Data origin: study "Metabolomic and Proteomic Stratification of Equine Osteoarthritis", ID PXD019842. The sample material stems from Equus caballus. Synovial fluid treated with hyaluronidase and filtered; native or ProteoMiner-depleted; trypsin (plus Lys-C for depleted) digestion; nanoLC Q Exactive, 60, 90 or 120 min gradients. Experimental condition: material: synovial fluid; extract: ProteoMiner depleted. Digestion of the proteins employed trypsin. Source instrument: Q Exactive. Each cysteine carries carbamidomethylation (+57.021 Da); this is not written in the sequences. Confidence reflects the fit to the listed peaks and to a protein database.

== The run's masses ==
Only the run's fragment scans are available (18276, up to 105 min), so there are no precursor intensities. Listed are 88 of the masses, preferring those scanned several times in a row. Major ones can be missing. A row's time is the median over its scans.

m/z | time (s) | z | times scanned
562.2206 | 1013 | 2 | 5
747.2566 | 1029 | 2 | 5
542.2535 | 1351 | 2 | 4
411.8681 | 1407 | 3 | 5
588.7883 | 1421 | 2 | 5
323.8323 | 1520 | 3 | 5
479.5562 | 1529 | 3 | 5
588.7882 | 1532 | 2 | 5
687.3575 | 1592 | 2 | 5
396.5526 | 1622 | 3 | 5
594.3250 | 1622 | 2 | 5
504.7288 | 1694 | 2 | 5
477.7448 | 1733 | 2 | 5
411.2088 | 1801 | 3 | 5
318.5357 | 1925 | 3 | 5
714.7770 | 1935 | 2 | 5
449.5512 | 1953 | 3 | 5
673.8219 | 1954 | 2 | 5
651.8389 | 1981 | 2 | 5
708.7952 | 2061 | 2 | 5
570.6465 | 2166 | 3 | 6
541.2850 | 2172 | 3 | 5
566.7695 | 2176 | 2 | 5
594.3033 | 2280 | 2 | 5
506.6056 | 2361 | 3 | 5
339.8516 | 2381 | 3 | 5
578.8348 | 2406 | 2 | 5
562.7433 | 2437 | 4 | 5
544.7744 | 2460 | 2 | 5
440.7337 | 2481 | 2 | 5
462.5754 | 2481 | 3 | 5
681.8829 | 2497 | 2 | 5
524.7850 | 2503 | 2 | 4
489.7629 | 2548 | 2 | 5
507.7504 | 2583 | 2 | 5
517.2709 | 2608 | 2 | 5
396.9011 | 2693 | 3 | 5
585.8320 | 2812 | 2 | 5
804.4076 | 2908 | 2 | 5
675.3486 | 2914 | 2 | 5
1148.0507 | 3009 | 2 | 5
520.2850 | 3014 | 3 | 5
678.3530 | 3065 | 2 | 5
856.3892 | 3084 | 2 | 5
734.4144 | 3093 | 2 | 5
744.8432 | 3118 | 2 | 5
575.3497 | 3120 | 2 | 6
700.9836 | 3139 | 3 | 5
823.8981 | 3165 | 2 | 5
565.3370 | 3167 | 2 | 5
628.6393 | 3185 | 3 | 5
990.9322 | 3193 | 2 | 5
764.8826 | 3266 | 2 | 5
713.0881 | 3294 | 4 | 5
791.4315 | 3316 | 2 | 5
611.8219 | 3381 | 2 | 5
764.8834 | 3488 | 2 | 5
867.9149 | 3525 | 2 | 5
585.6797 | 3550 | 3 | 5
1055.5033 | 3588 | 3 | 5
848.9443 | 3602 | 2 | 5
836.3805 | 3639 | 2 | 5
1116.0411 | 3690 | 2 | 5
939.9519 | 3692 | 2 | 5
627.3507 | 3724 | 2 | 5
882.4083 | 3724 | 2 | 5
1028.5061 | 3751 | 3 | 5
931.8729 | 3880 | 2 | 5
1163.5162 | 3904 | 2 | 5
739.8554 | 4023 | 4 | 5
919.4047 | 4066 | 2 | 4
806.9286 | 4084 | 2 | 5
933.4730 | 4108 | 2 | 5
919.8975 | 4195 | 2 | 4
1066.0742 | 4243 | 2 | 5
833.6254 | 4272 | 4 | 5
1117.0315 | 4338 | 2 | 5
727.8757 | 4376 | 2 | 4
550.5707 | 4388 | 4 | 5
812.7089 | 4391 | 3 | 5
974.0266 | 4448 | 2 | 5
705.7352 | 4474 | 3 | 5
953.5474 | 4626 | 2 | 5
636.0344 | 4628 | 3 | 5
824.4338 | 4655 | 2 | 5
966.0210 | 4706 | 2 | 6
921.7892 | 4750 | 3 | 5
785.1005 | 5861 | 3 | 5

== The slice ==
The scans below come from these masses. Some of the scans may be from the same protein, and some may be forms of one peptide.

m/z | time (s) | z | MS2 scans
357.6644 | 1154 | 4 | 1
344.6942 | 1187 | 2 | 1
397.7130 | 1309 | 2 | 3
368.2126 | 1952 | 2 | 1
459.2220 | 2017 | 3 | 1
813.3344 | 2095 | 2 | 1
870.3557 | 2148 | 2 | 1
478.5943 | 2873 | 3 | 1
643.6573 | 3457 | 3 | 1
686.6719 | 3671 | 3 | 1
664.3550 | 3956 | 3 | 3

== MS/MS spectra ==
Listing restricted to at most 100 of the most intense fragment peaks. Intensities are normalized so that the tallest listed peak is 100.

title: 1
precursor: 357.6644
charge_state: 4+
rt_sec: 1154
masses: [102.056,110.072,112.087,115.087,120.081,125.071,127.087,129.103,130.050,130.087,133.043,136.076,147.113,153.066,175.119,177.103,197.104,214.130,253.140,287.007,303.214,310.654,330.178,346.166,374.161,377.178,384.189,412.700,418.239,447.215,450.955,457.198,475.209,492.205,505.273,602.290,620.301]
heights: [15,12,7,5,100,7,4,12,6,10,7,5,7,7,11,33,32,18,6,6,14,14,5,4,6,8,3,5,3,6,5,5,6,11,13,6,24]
Interpreted peaks: 147.113 -> y1; 303.214 -> y2; 418.239 -> y3; 505.273 -> y4; 253.140 -> y4++; 620.301 -> y5; 310.654 -> y5++; 384.189 -> y6++; 412.700 -> y7++; 214.130 -> b2; 374.161 -> b3; 475.209 -> b4; 129.103 -> y1-H2O; 130.087 -> y1-NH3; 602.290 -> y5-H2O; 197.104 -> b2-NH3; 457.198 -> b4-H2O; 346.166 -> a3; 447.215 -> a4; 102.056 -> imm. E; 112.087 -> imm. R-NH3; 120.081 -> imm. F; 133.043 -> imm. C(cam)
Top hit: GRCTEGFN(deam)SDRK - confident, 99%
Source protein: Vitronectin (VTN, F6V881)

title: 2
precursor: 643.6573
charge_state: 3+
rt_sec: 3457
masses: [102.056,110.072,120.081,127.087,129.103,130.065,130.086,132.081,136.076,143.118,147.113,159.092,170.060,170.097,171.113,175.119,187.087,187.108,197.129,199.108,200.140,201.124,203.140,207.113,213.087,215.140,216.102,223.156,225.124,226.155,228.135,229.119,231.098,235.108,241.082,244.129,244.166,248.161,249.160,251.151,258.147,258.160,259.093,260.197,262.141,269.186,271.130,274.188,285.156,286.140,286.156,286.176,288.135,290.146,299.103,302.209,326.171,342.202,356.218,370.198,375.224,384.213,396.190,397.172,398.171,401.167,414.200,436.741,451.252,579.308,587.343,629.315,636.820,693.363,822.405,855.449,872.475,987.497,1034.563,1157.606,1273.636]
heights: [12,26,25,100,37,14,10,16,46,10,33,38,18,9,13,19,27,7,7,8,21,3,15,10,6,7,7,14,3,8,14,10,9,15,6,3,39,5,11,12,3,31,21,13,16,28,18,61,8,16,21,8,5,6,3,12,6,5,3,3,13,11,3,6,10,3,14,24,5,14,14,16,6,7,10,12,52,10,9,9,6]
Interpreted peaks: 147.113 -> y1; 244.166 -> y2; 872.475 -> y7; 436.741 -> y7++; 987.497 -> y8; 1157.606 -> y10; 579.308 -> y10++; 636.820 -> y11++; 693.363 -> y12++; 822.405 -> y14++; 286.156 -> b2; 129.103 -> y1-H2O; 130.086 -> y1-NH3; 226.155 -> y2-H2O; 855.449 -> y7-NH3; 258.160 -> a2; 286.140 -> int. LDG; 326.171 -> int. LDP; 401.167 -> int. DGLD; 629.315 -> int. PNRFN; 102.056 -> imm. E; 120.081 -> imm. F; 159.092 -> imm. W
Top hit: VWEELDGLDPNRFNPK - confident, 98%
Source protein: Nucleobindin-1 (NUCB1, A0A3Q2KN19)

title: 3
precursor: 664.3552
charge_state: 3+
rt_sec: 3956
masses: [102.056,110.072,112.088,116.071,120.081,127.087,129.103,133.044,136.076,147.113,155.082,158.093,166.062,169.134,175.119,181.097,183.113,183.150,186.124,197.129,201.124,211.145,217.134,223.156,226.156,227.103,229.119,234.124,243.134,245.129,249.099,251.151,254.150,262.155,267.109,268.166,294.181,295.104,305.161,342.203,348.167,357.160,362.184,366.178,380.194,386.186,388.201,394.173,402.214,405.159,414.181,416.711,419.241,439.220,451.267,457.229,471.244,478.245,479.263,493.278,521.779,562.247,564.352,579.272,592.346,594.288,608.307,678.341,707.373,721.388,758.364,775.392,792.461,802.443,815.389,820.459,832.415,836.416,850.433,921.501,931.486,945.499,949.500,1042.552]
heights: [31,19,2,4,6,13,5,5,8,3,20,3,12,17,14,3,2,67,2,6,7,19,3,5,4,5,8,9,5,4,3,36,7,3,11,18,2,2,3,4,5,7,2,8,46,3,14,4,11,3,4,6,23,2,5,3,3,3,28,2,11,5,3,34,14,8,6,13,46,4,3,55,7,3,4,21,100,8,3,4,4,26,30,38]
Interpreted peaks: 175.119 -> y1; 419.241 -> y3; 579.272 -> y4; 678.341 -> y5; 775.392 -> y6; 388.201 -> y6++; 832.415 -> y7; 416.711 -> y7++; 945.499 -> y8; 1042.552 -> y9; 521.779 -> y9++; 251.151 -> b2; 380.194 -> b3; 479.263 -> b4; 592.346 -> b5; 707.373 -> b6; 820.459 -> b7; 949.500 -> b8; 158.093 -> y1-NH3; 305.161 -> y2-NH3; 402.214 -> y3-NH3; 562.247 -> y4-NH3; 758.364 -> y6-NH3; 815.389 -> y7-NH3; 362.184 -> b3-H2O; 802.443 -> b7-H2O; 931.486 -> b8-H2O; 223.156 -> a2; 451.267 -> a4; 564.352 -> a5; 792.461 -> a7; 921.501 -> a8; 127.087 -> int. GP-CO; 155.082 -> int. GP; 169.134 -> int. PV-CO; 183.150 -> int. PL-CO; 197.129 -> int. PV; 201.124 -> int. EV-CO; 211.145 -> int. PL; 217.134 -> int. PF-CO; 227.103 -> int. EP; 229.119 -> int. EV; 243.134 -> int. LE; 245.129 -> int. PF; 249.099 -> int. HE-H2O; 254.150 -> int. GPV; 267.109 -> int. HE; 268.166 -> int. PLG; 342.203 -> int. EVL; 348.167 -> int. HEV-H2O; 357.160 -> int. PVC; 366.178 -> int. HEV; 405.159 -> int. CPF; 414.181 -> int. GPVC; 457.229 -> int. EVLD; 471.244 -> int. LDLE; 102.056 -> imm. E; 110.072 -> imm. H; 112.088 -> imm. R-NH3; 120.081 -> imm. F; 133.044 -> imm. C(cam)
Top hit: IHEVLDLEPLGPVCPFR - confident, 99%
Source protein: Decorin (DCN, O46542)

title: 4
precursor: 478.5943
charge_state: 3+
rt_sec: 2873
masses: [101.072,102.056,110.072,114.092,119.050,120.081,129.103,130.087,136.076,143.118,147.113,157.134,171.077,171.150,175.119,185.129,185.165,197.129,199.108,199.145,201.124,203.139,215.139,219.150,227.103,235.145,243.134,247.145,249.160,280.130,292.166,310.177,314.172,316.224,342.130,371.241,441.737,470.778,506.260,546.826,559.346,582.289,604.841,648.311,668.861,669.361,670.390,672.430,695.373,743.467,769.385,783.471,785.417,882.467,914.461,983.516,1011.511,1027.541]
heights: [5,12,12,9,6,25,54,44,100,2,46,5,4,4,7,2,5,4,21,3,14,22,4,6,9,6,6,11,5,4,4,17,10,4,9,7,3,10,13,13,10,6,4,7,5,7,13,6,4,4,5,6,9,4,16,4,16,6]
Interpreted peaks: 147.113 -> y1; 310.177 -> y2; 546.826 -> y9++; 668.861 -> y11++; 227.103 -> b2; 342.130 -> b3; 769.385 -> b7; 882.467 -> b8; 441.737 -> b8++; 1011.511 -> b9; 506.260 -> b9++; 129.103 -> y1-H2O; 130.087 -> y1-NH3; 292.166 -> y2-H2O; 199.108 -> a2; 983.516 -> a9; 157.134 -> int. AL-CO; 185.129 -> int. AL; 215.139 -> int. LE-CO; 243.134 -> int. LE; 314.172 -> int. ALE; 102.056 -> imm. E; 136.076 -> imm. Y; 669.361 -> y11++ isotope
Top hit: PEDVRTALELYK - confident, 99%
Source protein: Complement component 4 binding protein alpha (C4BPA, A0A3Q2HVB6)

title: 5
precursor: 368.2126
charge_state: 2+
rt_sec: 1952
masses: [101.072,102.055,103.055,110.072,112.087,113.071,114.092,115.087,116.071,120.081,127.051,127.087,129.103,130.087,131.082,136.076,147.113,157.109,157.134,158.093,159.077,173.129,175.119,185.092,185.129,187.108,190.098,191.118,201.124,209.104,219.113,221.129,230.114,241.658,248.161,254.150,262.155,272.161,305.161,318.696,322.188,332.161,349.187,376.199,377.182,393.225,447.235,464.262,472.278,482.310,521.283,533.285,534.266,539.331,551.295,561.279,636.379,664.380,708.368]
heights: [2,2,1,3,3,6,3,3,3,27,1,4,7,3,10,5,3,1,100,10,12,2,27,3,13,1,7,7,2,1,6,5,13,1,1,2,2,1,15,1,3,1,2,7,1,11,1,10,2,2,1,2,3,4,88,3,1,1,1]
Interpreted peaks: 175.119 -> y1; 322.188 -> y2; 393.225 -> y3; 464.262 -> y4; 551.295 -> y5; 664.380 -> y6; 185.129 -> b2; 272.161 -> b3; 157.109 -> y1-H2O; 158.093 -> y1-NH3; 305.161 -> y2-NH3; 376.199 -> y3-NH3; 447.235 -> y4-NH3; 533.285 -> y5-H2O; 534.266 -> y5-NH3; 254.150 -> b3-H2O; 157.134 -> a2; 131.082 -> int. SA-CO; 159.077 -> int. SA; 173.129 -> int. IS-CO; 191.118 -> int. AF-CO; 201.124 -> int. IS; 219.113 -> int. AF; 230.114 -> int. SAA; 377.182 -> int. SAAF; 112.087 -> imm. R-NH3; 120.081 -> imm. F
Top hit: AISAAFR - confident, 99%
Source protein: Lumican (LUM, A0A9L0T021)

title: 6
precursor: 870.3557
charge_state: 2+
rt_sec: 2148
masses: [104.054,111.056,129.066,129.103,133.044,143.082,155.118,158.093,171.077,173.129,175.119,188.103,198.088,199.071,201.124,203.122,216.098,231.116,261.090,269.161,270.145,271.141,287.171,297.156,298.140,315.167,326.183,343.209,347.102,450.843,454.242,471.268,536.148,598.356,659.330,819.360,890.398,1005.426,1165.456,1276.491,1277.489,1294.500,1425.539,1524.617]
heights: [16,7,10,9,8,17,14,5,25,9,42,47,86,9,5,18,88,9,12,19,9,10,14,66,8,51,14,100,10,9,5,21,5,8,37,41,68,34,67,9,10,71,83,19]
Interpreted peaks: 175.119 -> y1; 343.209 -> y3; 471.268 -> y4; 659.330 -> y6; 819.360 -> y7; 890.398 -> y8; 1005.426 -> y9; 1165.456 -> y10; 1294.500 -> y11; 1425.539 -> y12; 1524.617 -> y13; 216.098 -> b2; 315.167 -> b3; 158.093 -> y1-NH3; 326.183 -> y3-NH3; 454.242 -> y4-NH3; 1276.491 -> y11-H2O; 198.088 -> b2-H2O; 199.071 -> b2-NH3; 297.156 -> b3-H2O; 298.140 -> b3-NH3; 188.103 -> a2; 287.171 -> a3; 173.129 -> int. TV-CO; 201.124 -> int. TV; 203.122 -> int. VM-CO; 231.116 -> int. VM; 261.090 -> int. ME; 347.102 -> int. CDA; 536.148 -> int. MECD; 104.054 -> imm. M; 133.044 -> imm. C(cam); 1277.489 -> y11-H2O isotope
Top hit: NTVMECDACGMQPAR - confident, 99%
Source protein: Cartilage oligomeric matrix protein (COMP, F6U3D3)

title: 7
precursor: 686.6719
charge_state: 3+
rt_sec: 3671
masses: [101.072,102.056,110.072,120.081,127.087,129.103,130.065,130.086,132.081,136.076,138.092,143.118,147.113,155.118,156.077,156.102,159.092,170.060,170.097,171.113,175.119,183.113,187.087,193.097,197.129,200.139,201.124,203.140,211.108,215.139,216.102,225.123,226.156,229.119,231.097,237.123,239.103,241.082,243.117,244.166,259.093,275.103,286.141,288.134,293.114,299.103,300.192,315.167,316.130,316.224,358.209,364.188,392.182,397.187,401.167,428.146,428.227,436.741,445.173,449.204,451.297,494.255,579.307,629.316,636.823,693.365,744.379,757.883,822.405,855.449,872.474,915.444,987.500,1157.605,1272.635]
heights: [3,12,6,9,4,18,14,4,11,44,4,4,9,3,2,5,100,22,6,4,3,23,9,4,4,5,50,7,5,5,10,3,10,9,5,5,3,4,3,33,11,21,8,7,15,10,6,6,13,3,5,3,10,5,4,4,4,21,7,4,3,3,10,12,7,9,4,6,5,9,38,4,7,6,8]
Against scan 2, the neutral mass is about 129.04 Da heavier. Recurring here: that scan's y7, y7++, y8, y10, y10++, y11++, y12++ and y14++.
Interpreted peaks: 147.113 -> y1; 244.166 -> y2; 358.209 -> y3; 872.474 -> y7; 436.741 -> y7++; 987.500 -> y8; 494.255 -> y8++; 1157.605 -> y10; 579.307 -> y10++; 1272.635 -> y11; 636.823 -> y11++; 693.365 -> y12++; 757.883 -> y13++; 822.405 -> y14++; 915.444 -> y15++; 229.119 -> b2; 129.103 -> y1-H2O; 130.086 -> y1-NH3; 226.156 -> y2-H2O; 855.449 -> y7-NH3; 428.227 -> y7-NH3++; 211.108 -> b2-H2O; 397.187 -> b3-H2O; 102.056 -> a1; 201.124 -> a2; 143.118 -> int. GL-CO; 171.113 -> int. GL; 231.097 -> int. EE-CO; 241.082 -> int. EE-H2O; 259.093 -> int. EE; 286.141 -> int. LDG; 288.134 -> int. WE-CO; 316.130 -> int. WE; 401.167 -> int. DGLD; 445.173 -> int. WEE; 629.316 -> int. PNRFN; 120.081 -> imm. F; 159.092 -> imm. W
Top hit: EVWEELDGLDPNRFNPK - confident, 99%
Source protein: Nucleobindin-1 (NUCB1, A0A3Q2KN19)

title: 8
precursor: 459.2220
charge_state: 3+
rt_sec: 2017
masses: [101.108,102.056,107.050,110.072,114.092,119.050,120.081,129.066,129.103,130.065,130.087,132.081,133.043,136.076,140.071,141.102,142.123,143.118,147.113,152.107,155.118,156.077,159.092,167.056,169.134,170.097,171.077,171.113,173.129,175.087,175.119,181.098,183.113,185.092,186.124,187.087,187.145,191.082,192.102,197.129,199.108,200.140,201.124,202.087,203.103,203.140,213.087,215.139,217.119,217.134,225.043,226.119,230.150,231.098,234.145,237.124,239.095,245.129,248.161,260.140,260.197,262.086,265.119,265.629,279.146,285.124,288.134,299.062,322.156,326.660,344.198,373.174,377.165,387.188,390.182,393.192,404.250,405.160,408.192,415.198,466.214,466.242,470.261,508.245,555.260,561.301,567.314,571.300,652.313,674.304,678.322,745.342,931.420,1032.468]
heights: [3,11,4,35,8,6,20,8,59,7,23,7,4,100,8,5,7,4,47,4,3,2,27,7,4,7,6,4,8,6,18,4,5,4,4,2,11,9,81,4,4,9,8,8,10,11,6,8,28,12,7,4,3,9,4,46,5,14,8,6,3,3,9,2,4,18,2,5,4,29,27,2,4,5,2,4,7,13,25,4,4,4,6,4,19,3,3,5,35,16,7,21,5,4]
Interpreted peaks: 175.119 -> y1; 393.192 -> y3; 265.629 -> y4++; 674.304 -> y6; 745.342 -> y7; 373.174 -> y7++; 931.420 -> y8; 466.214 -> y8++; 1032.468 -> y9; 215.139 -> b2; 197.129 -> b2-H2O; 187.145 -> a2; 102.056 -> imm. E; 110.072 -> imm. H; 159.092 -> imm. W
Top hit: LTETWAGSHSMR - fairly confident, 90%
Source protein: Ig-like domain-containing protein (A0A3Q2HJE2)

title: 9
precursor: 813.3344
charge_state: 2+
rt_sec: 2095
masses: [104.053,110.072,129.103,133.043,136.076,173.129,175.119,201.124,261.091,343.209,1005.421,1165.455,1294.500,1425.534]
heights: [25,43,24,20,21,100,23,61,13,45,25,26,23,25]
Compared with scan 6, this peptide measures about 114.04 Da lighter. Shared peaks include scan 6's y1, y3, y9, y10, y11 and y12. Moved by the same mass: that scan's b3 to 201.124 (b2 here).
Interpreted peaks: 175.119 -> y1; 343.209 -> y3; 1005.421 -> y9; 1165.455 -> y10; 1294.500 -> y11; 1425.534 -> y12; 201.124 -> b2; 173.129 -> a2; 261.091 -> int. ME; 104.053 -> imm. M; 133.043 -> imm. C(cam)
Top hit: TVMECDACGMQPAR - fairly confident, 90%
Source protein: Cartilage oligomeric matrix protein (COMP, F6U3D3)

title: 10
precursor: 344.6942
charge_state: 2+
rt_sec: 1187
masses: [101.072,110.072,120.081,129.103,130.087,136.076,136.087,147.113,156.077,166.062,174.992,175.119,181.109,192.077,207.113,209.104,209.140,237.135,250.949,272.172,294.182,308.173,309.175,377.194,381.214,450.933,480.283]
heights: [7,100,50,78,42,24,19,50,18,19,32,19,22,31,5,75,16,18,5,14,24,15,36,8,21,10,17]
Interpreted peaks: -
Top hit: unknown

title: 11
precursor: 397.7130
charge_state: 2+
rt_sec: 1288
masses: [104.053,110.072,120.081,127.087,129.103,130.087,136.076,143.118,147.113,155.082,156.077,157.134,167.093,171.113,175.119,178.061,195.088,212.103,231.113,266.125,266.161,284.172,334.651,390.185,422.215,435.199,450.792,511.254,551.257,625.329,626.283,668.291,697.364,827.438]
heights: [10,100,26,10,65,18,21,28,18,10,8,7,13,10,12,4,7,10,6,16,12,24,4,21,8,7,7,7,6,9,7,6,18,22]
Interpreted peaks: 147.113 -> y1; 284.172 -> y2; 697.364 -> y7; 155.082 -> b2; 212.103 -> b3; 511.254 -> b6; 129.103 -> y1-H2O; 130.087 -> y1-NH3; 266.161 -> y2-H2O; 127.087 -> a2; 110.072 -> imm. H
Top hit: PGGLADHK - confident, 99%
Source protein: Decorin (DCN, O46542)

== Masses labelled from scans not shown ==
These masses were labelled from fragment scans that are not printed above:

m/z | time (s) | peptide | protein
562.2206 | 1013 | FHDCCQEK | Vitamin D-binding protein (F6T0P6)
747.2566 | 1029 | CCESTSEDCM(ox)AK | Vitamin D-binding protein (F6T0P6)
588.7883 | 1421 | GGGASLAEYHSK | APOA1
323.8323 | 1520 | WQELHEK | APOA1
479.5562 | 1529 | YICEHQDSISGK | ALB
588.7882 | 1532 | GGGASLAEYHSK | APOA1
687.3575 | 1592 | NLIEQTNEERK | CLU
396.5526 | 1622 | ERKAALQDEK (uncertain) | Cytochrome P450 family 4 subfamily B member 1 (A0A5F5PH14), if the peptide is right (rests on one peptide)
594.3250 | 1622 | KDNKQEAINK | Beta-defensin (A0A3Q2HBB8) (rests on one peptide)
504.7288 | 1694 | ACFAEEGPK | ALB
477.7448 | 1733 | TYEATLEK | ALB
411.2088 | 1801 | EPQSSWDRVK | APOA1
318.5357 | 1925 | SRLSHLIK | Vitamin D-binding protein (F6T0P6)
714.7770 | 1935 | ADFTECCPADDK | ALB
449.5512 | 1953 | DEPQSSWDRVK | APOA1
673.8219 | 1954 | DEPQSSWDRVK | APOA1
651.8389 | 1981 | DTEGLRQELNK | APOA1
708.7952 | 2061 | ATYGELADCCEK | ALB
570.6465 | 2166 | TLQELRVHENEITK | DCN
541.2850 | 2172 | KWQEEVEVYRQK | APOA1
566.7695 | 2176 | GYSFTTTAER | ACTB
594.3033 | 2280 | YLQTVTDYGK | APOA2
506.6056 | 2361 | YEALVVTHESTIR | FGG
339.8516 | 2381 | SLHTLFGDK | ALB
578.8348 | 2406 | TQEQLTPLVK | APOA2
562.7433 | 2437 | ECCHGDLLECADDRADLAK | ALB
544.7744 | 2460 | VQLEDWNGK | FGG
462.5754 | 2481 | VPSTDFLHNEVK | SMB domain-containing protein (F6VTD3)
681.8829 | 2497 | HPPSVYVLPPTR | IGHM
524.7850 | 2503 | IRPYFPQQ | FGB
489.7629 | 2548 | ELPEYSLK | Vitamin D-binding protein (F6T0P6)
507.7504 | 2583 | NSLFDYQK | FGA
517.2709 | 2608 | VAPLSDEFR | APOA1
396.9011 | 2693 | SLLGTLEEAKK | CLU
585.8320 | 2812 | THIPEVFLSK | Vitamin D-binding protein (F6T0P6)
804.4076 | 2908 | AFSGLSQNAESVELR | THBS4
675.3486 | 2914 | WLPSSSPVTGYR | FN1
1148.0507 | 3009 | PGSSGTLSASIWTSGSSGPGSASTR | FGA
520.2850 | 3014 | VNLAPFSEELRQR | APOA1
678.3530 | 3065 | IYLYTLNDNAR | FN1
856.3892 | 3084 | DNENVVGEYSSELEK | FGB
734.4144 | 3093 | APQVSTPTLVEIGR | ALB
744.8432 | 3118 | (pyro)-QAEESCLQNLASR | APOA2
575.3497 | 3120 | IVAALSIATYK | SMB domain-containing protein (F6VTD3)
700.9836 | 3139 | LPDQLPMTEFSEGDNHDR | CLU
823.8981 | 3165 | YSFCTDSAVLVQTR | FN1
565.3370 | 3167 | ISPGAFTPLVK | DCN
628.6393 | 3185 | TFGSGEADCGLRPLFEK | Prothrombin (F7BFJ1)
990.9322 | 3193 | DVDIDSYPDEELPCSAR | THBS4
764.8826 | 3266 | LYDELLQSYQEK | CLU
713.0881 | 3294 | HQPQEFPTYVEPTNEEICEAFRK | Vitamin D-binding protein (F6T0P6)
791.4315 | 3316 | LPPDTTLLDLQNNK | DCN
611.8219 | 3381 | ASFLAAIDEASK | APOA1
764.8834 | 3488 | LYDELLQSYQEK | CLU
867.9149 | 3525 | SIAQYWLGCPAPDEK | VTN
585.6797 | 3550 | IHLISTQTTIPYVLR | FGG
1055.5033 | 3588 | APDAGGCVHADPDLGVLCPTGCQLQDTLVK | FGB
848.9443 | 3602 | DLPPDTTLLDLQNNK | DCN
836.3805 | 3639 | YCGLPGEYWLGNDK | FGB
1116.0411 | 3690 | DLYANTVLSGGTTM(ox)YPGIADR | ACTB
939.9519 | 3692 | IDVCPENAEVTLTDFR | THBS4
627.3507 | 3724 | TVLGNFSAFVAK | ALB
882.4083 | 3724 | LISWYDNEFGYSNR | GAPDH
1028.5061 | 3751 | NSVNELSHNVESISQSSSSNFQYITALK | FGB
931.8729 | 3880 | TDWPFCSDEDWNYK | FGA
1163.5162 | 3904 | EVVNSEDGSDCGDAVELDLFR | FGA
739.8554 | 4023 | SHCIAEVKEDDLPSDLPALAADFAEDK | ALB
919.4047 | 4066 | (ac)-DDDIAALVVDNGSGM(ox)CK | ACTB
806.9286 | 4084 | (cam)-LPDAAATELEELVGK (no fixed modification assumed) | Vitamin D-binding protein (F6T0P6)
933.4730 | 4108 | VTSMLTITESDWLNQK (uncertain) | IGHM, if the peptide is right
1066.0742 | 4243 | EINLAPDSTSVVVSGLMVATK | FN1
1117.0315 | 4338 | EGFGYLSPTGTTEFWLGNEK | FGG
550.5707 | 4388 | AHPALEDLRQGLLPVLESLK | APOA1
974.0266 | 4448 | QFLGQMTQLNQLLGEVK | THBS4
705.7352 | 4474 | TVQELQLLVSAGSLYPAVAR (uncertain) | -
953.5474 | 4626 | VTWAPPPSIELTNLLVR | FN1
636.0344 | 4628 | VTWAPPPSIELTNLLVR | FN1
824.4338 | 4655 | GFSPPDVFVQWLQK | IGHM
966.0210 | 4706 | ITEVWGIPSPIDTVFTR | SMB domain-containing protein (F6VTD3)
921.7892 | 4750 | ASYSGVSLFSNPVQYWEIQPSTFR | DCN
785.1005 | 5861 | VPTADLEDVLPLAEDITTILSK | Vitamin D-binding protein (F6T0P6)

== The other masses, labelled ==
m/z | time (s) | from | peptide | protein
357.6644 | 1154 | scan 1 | GRCTEGFN(deam)SDRK | VTN
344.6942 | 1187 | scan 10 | unassigned | -
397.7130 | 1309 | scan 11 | PGGLADHK | DCN
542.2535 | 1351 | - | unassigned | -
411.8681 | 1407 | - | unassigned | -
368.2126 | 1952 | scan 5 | AISAAFR | LUM
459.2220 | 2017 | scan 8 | LTETWAGSHSMR | Ig-like domain-containing protein (A0A3Q2HJE2)
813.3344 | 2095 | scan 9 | TVMECDACGMQPAR | COMP
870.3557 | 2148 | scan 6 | NTVMECDACGMQPAR | COMP
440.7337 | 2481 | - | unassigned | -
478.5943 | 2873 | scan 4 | PEDVRTALELYK | C4BPA
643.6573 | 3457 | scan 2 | VWEELDGLDPNRFNPK | NUCB1
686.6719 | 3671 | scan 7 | EVWEELDGLDPNRFNPK | NUCB1
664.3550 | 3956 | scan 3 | IHEVLDLEPLGPVCPFR | DCN
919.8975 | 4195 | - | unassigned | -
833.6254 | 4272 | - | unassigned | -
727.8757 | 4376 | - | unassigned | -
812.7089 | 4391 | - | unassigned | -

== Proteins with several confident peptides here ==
- Scans 2 and 7: 2 peptides of Nucleobindin-1 (NUCB1, A0A3Q2KN19). These scans cover residues 247-263 of its 477 residues.
- Scans 3 and 11: 2 peptides of Decorin (DCN, O46542). These scans cover residues 42-58 and 286-293 of its 360 residues.
- Scans 6 and 9: 2 peptides of Cartilage oligomeric matrix protein (COMP, F6U3D3). These scans cover residues 69-83 of its 761 residues.